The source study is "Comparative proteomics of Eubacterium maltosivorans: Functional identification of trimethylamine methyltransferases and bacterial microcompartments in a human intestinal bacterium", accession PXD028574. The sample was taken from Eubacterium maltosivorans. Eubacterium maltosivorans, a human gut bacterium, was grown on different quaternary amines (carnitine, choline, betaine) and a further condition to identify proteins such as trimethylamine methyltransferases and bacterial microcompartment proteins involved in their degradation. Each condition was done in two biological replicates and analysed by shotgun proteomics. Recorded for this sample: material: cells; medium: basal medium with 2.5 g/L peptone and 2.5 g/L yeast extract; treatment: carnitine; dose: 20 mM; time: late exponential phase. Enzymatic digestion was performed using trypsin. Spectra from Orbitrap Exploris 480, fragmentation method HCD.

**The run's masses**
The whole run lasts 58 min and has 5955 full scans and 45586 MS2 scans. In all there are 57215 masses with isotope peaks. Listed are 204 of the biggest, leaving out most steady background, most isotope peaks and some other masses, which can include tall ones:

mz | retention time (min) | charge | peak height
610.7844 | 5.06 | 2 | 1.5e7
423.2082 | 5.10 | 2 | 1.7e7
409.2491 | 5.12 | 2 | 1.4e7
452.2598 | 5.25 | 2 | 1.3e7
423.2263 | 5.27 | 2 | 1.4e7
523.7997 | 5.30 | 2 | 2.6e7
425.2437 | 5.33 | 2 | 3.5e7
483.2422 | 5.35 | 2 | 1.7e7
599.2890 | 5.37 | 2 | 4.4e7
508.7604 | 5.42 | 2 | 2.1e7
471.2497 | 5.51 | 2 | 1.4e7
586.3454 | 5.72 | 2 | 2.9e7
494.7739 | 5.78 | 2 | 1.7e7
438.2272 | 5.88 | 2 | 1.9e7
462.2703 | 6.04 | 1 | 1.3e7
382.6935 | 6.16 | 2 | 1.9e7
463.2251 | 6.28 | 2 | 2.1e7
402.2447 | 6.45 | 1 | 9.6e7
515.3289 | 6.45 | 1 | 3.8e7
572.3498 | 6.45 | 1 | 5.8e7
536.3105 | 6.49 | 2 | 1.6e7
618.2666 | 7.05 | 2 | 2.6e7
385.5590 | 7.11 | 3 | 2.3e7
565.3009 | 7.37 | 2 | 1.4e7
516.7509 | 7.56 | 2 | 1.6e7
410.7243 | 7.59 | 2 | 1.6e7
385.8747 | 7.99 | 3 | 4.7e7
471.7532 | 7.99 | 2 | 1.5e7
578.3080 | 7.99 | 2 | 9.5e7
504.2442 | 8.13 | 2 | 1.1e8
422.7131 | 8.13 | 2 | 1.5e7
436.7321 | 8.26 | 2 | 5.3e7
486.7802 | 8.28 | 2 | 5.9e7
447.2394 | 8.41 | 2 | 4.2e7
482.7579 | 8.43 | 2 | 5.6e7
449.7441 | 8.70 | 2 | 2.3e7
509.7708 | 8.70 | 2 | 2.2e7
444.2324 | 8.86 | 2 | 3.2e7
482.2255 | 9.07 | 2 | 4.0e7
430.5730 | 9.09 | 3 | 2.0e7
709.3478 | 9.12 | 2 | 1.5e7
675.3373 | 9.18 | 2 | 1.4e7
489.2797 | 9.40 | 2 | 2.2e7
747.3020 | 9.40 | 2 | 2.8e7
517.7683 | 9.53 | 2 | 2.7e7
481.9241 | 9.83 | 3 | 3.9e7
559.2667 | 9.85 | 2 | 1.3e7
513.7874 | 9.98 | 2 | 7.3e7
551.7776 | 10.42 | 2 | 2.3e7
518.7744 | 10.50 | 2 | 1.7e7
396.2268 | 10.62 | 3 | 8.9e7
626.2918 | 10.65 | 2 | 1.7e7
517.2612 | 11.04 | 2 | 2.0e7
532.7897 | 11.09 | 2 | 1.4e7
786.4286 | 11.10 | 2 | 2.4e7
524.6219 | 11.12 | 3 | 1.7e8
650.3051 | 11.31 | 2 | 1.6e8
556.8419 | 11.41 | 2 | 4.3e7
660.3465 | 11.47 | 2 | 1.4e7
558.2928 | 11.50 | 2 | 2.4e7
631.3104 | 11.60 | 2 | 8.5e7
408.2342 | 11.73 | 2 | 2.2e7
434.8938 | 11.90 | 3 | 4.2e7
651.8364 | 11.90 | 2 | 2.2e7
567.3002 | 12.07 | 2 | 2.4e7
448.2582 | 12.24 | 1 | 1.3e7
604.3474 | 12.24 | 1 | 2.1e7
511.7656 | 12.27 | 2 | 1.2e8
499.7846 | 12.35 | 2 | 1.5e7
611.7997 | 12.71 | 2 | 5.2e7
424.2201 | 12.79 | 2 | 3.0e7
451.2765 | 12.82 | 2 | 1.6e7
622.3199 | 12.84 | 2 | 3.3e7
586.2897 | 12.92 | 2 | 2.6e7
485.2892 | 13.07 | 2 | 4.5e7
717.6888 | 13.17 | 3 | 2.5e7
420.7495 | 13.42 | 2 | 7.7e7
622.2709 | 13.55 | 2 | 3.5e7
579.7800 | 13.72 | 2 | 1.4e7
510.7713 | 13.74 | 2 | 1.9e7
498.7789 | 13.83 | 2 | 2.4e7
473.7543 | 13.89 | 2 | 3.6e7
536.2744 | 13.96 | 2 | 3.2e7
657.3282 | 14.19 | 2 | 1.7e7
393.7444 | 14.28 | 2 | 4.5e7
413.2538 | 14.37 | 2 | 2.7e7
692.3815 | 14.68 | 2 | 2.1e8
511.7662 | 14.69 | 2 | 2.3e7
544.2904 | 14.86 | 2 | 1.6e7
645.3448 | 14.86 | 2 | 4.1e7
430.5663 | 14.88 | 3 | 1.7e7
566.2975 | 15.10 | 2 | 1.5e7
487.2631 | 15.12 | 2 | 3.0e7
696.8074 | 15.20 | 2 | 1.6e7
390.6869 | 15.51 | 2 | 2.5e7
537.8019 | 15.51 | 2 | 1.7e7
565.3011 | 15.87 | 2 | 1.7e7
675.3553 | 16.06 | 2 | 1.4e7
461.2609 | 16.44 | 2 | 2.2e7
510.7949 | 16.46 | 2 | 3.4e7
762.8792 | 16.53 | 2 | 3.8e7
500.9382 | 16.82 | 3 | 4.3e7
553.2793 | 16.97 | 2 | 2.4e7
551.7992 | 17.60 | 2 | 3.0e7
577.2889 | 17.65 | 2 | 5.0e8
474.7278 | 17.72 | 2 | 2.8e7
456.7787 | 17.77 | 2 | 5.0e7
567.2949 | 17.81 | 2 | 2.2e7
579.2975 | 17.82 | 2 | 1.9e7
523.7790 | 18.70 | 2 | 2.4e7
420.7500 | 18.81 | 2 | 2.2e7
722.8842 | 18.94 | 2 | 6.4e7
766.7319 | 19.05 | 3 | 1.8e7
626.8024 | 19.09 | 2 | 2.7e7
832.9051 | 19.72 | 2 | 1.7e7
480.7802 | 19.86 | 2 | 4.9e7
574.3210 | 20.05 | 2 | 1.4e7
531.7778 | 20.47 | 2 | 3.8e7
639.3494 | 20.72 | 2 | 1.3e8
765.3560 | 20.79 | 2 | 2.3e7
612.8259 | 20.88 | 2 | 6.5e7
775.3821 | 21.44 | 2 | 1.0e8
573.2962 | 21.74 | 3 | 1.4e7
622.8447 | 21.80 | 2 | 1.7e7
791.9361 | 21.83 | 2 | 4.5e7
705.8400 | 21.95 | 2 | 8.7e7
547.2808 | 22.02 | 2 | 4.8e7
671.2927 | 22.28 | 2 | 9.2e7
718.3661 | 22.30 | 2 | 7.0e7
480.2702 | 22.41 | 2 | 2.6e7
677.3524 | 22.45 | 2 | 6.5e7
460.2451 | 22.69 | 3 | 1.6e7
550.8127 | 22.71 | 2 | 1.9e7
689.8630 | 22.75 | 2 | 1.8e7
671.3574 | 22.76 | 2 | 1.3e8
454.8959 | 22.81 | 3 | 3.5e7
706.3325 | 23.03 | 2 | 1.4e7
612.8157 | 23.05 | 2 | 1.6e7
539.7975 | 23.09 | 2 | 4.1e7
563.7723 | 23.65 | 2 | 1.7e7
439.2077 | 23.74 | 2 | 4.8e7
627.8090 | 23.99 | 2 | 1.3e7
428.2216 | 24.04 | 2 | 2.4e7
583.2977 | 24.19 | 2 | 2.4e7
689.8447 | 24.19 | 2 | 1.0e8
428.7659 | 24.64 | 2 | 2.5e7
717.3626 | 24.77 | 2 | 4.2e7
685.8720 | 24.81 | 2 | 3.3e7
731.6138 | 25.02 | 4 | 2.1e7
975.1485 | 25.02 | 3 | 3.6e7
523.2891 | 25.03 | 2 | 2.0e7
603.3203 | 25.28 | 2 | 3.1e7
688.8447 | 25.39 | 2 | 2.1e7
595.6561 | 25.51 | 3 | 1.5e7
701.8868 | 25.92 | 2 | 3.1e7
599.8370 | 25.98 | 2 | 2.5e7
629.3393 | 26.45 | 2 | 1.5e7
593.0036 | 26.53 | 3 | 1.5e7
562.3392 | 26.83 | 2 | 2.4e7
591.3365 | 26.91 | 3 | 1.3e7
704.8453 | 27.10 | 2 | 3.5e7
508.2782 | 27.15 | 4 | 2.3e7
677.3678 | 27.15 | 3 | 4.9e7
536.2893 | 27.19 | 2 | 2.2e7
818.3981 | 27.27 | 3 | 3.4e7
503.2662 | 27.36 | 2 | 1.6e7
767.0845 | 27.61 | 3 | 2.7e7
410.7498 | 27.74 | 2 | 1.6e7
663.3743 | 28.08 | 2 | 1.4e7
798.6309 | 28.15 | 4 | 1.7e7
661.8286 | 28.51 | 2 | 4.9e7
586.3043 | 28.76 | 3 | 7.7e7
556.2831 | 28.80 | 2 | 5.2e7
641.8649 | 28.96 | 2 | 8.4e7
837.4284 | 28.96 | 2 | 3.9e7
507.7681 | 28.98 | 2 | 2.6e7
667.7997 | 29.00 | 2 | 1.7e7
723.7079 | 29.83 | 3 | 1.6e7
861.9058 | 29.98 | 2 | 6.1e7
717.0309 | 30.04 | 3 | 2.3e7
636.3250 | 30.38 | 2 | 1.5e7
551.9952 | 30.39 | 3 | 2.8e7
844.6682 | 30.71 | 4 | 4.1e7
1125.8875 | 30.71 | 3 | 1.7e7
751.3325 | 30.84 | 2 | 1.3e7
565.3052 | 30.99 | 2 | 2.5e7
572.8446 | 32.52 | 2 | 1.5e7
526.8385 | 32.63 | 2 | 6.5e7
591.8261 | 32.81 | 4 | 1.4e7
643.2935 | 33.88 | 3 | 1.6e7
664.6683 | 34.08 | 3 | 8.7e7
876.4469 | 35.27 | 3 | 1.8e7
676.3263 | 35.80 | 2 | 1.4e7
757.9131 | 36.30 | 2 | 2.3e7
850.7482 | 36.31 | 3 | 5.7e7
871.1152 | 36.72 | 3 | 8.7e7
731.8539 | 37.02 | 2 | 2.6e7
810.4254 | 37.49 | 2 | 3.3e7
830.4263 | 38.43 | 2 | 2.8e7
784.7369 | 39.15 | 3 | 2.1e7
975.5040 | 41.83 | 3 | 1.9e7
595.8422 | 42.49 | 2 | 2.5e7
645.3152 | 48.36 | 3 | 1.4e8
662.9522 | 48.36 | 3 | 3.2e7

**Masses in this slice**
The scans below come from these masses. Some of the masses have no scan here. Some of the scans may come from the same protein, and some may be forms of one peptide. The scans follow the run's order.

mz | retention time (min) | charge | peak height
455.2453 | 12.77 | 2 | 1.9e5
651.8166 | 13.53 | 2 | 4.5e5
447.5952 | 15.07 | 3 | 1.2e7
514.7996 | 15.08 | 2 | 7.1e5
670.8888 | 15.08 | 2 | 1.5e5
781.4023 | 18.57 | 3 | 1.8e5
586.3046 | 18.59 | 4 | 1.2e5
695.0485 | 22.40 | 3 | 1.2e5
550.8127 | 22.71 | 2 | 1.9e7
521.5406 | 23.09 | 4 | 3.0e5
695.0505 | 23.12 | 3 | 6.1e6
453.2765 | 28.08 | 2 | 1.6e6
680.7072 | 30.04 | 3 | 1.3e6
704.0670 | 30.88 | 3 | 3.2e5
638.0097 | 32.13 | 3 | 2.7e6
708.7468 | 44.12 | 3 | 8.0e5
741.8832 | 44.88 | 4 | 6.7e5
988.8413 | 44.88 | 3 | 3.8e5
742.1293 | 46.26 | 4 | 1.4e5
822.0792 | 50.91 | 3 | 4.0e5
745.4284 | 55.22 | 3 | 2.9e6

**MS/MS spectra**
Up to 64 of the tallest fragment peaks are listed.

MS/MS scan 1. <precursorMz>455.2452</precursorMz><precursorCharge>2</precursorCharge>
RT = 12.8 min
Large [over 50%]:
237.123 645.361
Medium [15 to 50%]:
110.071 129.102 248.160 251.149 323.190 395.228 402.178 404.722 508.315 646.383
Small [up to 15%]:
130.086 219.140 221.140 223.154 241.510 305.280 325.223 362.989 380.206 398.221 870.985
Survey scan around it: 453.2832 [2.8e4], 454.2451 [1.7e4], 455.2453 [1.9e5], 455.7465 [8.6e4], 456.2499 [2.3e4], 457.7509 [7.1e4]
Best match: TYHIFTK
ID confidence: 0.99
Source protein: CRISPR-associated protein (CPZ25_013990, A0A4P9CA33)
Annotation: 237.12 (a2), 395.23 (y3), 323.19 (y5^2), 402.18 (b3), 508.32 (y4), 404.72 (y6^2), 251.15 (internal HI), 129.10 (y1-H2O), 110.07 (imm. H), 248.16 (y2), 130.09 (y1-NH3), 398.22 (internal HIF), 223.15 (internal HI-CO)

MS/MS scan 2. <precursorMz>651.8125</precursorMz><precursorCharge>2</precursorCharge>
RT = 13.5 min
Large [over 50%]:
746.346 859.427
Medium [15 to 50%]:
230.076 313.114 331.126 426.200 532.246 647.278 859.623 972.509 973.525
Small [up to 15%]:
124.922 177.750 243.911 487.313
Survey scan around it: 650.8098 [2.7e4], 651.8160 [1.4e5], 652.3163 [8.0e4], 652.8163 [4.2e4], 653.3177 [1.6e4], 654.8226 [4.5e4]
Best match: DNTIIVDGQGDR
ID confidence: 0.90
Source protein: Chaperonin GroEL (groL, A0A4P9CBZ7)
Annotation: 859.43 (y8), 746.35 (y7), 313.11 (b3-H2O), 532.25 (y5), 331.13 (b3), 426.20 (b4-H2O), 230.08 (b2), 972.51 (y9), 647.28 (y6)

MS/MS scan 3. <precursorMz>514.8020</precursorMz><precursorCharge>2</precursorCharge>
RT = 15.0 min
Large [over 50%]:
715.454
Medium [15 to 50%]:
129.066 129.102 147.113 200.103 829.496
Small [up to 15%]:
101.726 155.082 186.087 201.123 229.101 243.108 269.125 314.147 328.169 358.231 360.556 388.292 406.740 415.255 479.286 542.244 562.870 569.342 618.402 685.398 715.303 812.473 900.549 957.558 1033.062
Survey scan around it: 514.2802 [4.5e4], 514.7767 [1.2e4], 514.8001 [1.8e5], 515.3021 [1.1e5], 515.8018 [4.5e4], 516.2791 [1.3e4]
Best match: AGANPMVLKK
ID confidence: 0.99
Source protein: Chaperonin GroEL (groL, A0A4P9CBZ7)
Annotation: 715.45 (y6), 129.07 (b2), 829.50 (y7), 200.10 (b3), 129.10 (y1-H2O), 147.11 (y1), 186.09 (internal AN), 328.17 (internal PMV), 957.56 (y9), 314.15 (b4), 358.23 (y6^2), 388.29 (y3), 415.26 (y7^2), 618.40 (y5), 479.29 (y9^2), 406.74 (y7-NH3^2), 229.10 (internal PM), 542.24 (b6), 243.11 (internal GAN), 812.47 (y7-NH3)

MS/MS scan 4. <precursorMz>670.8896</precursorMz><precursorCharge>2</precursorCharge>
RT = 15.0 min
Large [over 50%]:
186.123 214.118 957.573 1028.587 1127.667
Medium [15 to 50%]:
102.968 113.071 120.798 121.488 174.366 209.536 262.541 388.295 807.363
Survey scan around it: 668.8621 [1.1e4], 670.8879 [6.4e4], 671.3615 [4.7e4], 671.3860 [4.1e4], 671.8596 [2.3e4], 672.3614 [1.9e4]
Best match: NVVAGANPMVLKK
ID confidence: 0.90
Source protein: Chaperonin GroEL (groL, A0A4P9CBZ7)
Annotation: 1028.59 (y10), 186.12 (a2), 214.12 (b2), 1127.67 (y11), 957.57 (y9), 388.30 (y3)

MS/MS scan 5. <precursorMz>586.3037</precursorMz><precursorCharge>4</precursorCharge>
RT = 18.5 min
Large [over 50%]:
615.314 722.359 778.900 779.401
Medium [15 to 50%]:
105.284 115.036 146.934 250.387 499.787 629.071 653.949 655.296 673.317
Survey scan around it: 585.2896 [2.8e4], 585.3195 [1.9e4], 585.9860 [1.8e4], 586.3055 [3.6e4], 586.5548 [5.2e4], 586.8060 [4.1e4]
Best match: VDKDNTIIVDGQGDRAIVEER
ID confidence: 0.90
Source protein: Chaperonin GroEL (groL, A0A4P9CBZ7)
Annotation: 615.31 (y11^2), 779.40 (y14^2 M+1), 722.36 (y13^2), 778.90 (y14^2), 673.32 (b6), 499.79 (b9^2), 655.30 (b6-H2O)

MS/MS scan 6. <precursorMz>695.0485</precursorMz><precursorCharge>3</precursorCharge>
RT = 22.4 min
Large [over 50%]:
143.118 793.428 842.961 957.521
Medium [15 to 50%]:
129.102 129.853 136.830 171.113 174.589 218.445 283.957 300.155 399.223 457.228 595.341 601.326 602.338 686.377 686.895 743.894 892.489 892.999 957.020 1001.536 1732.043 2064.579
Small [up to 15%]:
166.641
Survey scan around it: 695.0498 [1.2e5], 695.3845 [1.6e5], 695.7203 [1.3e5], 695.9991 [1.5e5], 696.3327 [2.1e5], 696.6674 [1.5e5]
Best match: AVEVVVDELKANSKPVETR
ID confidence: 0.90
Source protein: Chaperonin GroEL (groL, A0A4P9CBZ7)
Annotation: 842.96 (y15^2), 143.12 (a2), 793.43 (y14^2), 300.16 (b3), 171.11 (b2), 957.02 (y17^2), 601.33 (y5), 892.49 (y16^2), 743.89 (y13^2), 686.38 (y12^2), 1001.54 (y9), 399.22 (b4), 457.23 (internal VDEL)

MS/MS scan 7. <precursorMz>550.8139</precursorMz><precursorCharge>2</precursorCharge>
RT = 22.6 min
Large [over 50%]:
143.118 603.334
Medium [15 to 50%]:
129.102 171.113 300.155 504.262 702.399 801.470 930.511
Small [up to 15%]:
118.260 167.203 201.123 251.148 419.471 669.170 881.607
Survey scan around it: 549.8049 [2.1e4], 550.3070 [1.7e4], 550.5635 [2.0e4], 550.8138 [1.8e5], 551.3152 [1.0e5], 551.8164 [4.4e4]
Best match: AVEVVVDELK
ID confidence: 0.99
Source protein: Chaperonin GroEL (groL, A0A4P9CBZ7)
Annotation: 143.12 (a2), 603.33 (y5), 930.51 (y8), 171.11 (b2), 702.40 (y6), 129.10 (y1-H2O), 801.47 (y7), 300.16 (b3), 504.26 (y4)

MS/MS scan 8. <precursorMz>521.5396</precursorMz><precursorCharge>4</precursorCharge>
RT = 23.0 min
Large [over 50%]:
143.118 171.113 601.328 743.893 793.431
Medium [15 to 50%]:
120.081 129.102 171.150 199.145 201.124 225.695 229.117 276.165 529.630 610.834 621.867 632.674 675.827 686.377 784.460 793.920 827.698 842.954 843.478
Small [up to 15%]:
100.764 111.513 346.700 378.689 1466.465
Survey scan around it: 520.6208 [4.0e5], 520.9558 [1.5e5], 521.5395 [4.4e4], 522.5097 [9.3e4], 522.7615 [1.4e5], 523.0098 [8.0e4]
The same neutral mass as scan 6, in a different charge state. Recurring here: that scan's b2, y5, y12^2, y13^2, y14^2 and y15^2.
Best match: AVEVVVDELKANSKPVETR
ID confidence: 0.90
Source protein: Chaperonin GroEL (groL, A0A4P9CBZ7)
Annotation: 143.12 (a2), 601.33 (y5), 793.43 (y14^2), 743.89 (y13^2), 171.11 (b2), 201.12 (internal VE-CO), 842.95 (y15^2), 621.87 (y11^2), 199.15 (internal VV), 686.38 (y12^2), 171.15 (internal VV-CO), 276.17 (y2), 229.12 (internal VE)

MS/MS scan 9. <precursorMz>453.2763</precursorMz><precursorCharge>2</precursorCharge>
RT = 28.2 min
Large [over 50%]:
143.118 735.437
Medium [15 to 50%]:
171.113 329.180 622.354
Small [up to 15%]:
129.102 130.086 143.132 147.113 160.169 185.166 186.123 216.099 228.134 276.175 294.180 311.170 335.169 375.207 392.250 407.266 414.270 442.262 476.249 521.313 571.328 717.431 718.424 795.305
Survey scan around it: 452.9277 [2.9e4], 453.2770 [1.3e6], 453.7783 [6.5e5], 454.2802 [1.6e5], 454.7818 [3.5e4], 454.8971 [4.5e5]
Best match: AVLTNLFK
ID confidence: 0.99
Source protein: CRISPR-associated protein (CPZ25_013990, A0A4P9CA33)
Annotation: 143.12 (a2), 735.44 (y6), 622.35 (y5), 171.11 (b2), 329.18 (internal LTN), 294.18 (y2), 521.31 (y4), 442.26 (internal LTNL), 717.43 (y6-H2O), 147.11 (y1), 129.10 (y1-H2O), 216.10 (internal TN), 718.42 (y6-NH3), 311.17 (internal LTN-H2O), 130.09 (y1-NH3), 228.13 (internal NL), 476.25 (internal TNLF), 407.27 (y3)

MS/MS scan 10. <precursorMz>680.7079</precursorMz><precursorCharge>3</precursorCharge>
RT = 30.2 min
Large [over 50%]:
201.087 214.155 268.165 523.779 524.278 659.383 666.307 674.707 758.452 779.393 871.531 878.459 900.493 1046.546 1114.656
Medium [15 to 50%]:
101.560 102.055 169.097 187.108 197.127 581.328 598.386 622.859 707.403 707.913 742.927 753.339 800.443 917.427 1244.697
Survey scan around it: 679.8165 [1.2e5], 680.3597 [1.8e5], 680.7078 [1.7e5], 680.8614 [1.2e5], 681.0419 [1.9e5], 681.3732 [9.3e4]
Best match: QIAENAGLEGSVIVNELRK
ID confidence: 0.90
Source protein: Chaperonin GroEL (groL, A0A4P9CBZ7)
Annotation: 758.45 (y6), 871.53 (y7), 779.39 (b8-H2O), 214.16 (a2), 1114.66 (y10), 674.71 (p-H2O^3), 659.38 (y5), 707.40 (y13^2), 742.93 (y14^2), 102.06 (imm. E)

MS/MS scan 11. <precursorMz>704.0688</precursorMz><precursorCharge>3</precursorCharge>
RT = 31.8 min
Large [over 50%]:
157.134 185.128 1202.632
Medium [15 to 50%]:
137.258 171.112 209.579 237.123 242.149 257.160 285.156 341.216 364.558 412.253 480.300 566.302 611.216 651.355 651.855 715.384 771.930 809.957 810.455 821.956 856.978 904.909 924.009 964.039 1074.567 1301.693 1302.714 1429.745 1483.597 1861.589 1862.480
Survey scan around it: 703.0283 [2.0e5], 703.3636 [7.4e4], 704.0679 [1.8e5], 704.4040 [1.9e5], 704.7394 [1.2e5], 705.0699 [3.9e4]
Best match: LAGGVAVIQVGAATEVELKER
ID confidence: 0.90
Source protein: Chaperonin GroEL (groL, A0A4P9CBZ7)
Annotation: 1202.63 (y11), 185.13 (b2), 157.13 (a2), 1301.69 (y12), 715.38 (y13^2), 242.15 (b3), 771.93 (y14^2), 1074.57 (y9), 1429.75 (y13), 285.16 (internal QVG), 651.86 (y12^2 M+1), 651.36 (y12^2), 856.98 (y16^2), 412.25 (internal AVIQ), 171.11 (internal VA), 341.22 (internal VIQ)

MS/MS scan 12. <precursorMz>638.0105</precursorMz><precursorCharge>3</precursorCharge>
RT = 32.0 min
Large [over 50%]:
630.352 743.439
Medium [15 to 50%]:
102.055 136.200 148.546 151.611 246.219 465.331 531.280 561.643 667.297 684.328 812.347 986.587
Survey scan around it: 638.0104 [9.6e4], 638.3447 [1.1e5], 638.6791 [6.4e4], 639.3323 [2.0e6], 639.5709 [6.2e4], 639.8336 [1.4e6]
Relative to scan 10, the neutral mass is about 128.09 Da lighter. Shifted by that mass: scan 10's y5 to 531.28 (y4 here), y6 to 630.35 (y5 here), y7 to 743.44 (y6 here).
Best match: QIAENAGLEGSVIVNELR
ID confidence: 0.60
Source protein: Chaperonin GroEL (groL, A0A4P9CBZ7), if the peptide is right
Annotation: 630.35 (y5), 743.44 (y6), 531.28 (y4), 667.30 (b7-NH3), 102.06 (imm. E), 684.33 (b7)

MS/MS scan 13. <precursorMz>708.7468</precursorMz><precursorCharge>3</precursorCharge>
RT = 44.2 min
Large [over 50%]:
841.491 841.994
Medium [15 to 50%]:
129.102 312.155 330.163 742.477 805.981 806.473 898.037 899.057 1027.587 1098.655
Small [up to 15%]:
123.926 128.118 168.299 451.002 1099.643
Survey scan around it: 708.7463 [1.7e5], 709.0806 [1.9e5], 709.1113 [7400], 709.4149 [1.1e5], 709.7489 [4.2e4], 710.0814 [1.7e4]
Best match: ESLIAGVDKLADAVKVTLGPK
ID confidence: 0.90
Source protein: Chaperonin GroEL (groL, A0A4P9CBZ7)
Annotation: 841.99 (y17^2 M+1), 841.49 (y17^2), 805.98 (y16^2), 312.16 (b3-H2O), 1098.66 (y11), 330.16 (b3), 898.04 (y18^2), 742.48 (y7), 129.10 (y1-H2O)

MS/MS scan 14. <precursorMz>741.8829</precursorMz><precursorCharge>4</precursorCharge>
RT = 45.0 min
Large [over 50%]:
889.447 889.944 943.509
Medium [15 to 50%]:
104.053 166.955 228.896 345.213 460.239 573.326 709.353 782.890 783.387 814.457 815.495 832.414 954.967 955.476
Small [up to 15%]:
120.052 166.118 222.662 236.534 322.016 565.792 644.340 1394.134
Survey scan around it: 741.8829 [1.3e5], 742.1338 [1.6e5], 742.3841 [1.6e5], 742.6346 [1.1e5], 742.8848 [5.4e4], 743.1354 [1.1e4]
Best match: KKENGIGFNAATGEFVNMIEAGIIDPTK
ID confidence: 0.90
Source protein: Chaperonin GroEL (groL, A0A4P9CBZ7)
Annotation: 889.94 (b17^2 M+1), 889.45 (b17^2), 943.51 (y9), 814.46 (y8), 955.48 (b18^2 M+1), 783.39 (b15^2 M+1), 832.41 (b16^2), 104.05 (imm. M), 345.21 (y3), 460.24 (y4), 782.89 (b15^2), 954.97 (b18^2), 709.35 (b14^2), 573.33 (y5), 565.79 (b11^2)

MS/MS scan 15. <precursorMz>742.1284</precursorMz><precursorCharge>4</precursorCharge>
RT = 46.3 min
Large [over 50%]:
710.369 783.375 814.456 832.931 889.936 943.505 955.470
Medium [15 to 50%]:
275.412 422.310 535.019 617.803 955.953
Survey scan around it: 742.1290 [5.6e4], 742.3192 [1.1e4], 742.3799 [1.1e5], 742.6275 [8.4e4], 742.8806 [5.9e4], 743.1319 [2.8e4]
Best match: KKEN(deam)GIGFNAATGEFVNMIEAGIIDPTK
ID confidence: 0.40
Also possible: KKENGIGFN(deam)AATGEFVNMIEAGIIDPTK, 0.05
The fragments leave the site open.
Source protein: Chaperonin GroEL (groL, A0A4P9CBZ7), if the peptide is right
Annotation for the first candidate: 783.38 (b15^2), 955.47 (b18^2), 943.51 (y9), 889.94 (b17^2), 814.46 (y8), 832.93 (b16^2), 710.37 (b7-H2O)

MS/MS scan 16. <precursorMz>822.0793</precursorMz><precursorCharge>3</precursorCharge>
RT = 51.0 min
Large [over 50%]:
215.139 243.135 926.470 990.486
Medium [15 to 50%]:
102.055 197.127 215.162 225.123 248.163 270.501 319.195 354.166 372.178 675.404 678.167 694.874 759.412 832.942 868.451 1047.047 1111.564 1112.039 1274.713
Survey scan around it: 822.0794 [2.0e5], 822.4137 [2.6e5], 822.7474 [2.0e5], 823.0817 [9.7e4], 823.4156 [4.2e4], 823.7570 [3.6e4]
Best match: EIELEDAFENMGAQLVKEVATK
ID confidence: 0.99
Source protein: Chaperonin GroEL (groL, A0A4P9CBZ7)
Annotation: 215.14 (a2), 990.49 (y18^2), 243.14 (b2), 354.17 (b3-H2O), 832.94 (y15^2), 225.12 (b2-H2O), 102.06 (a1), 372.18 (b3), 868.45 (y16^2), 759.41 (y14^2), 319.20 (y3), 1047.05 (y19^2), 1111.56 (y20^2), 248.16 (y2), 1274.71 (y12), 675.40 (y6), 694.87 (y13^2)

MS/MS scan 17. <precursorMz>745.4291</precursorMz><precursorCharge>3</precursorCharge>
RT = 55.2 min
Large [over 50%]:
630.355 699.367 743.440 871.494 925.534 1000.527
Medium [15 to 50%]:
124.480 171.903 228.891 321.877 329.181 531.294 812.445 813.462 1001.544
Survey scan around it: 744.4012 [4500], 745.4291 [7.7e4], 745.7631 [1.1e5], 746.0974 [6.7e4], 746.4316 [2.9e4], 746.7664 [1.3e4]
Best match: ITNIQELLPVLEQIVQQGAK
ID confidence: 0.90
Source protein: Chaperonin GroEL (groL, A0A4P9CBZ7)
Annotation: 630.36 (y6), 743.44 (y7), 1000.53 (y9), 699.37 (b6), 871.49 (y8), 925.53 (b8), 812.45 (b7), 531.29 (y5), 329.18 (b3)

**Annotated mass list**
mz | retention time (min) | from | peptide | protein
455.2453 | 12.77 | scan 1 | TYHIFTK | CRISPR-associated protein (A0A4P9CA33)
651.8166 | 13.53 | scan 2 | DNTIIVDGQGDR | groL
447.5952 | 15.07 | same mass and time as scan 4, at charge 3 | NVVAGANPMVLKK | groL
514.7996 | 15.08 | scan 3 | AGANPMVLKK | groL
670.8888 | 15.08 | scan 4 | NVVAGANPMVLKK | groL
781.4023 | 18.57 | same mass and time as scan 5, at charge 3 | VDKDNTIIVDGQGDRAIVEER | groL
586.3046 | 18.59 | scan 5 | VDKDNTIIVDGQGDRAIVEER | groL
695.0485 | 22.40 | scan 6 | AVEVVVDELKANSKPVETR | groL
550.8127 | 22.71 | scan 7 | AVEVVVDELK | groL
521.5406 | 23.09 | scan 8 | AVEVVVDELKANSKPVETR | groL
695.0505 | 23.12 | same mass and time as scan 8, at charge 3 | AVEVVVDELKANSKPVETR | groL
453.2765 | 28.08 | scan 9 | AVLTNLFK | CRISPR-associated protein (A0A4P9CA33)
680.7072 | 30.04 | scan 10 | QIAENAGLEGSVIVNELRK | groL
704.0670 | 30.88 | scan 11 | LAGGVAVIQVGAATEVELKER | groL
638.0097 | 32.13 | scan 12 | QIAENAGLEGSVIVNELR (uncertain) | groL, if the peptide is right
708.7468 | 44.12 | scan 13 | ESLIAGVDKLADAVKVTLGPK | groL
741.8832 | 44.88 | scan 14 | KKENGIGFNAATGEFVNMIEAGIIDPTK | groL
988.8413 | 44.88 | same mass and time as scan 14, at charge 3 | KKENGIGFNAATGEFVNMIEAGIIDPTK | groL
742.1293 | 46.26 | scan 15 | KKEN(deam)GIGFNAATGEFVNMIEAGIIDPTK (only a guess) | groL, if the peptide is right
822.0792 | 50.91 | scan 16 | EIELEDAFENMGAQLVKEVATK | groL
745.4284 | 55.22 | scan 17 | ITNIQELLPVLEQIVQQGAK | groL

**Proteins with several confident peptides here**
- Scans 1 and 9: 2 peptides of CRISPR-associated protein (CPZ25_013990, A0A4P9CA33). These scans cover residues 100-107 and 302-308 of its 311 residues.
- Scans 2, 3, 4, 5, 6, 7, 8, 10, 11, 13, 14, 16 and 17: 12 peptides of Chaperonin GroEL (groL, A0A4P9CBZ7). These scans cover residues 13-33, 58-79, 105-117, 122-140, 225-244, 323-343, 370-390 and 452-497 of its 542 residues. Scans 12 and 15 may belong here too.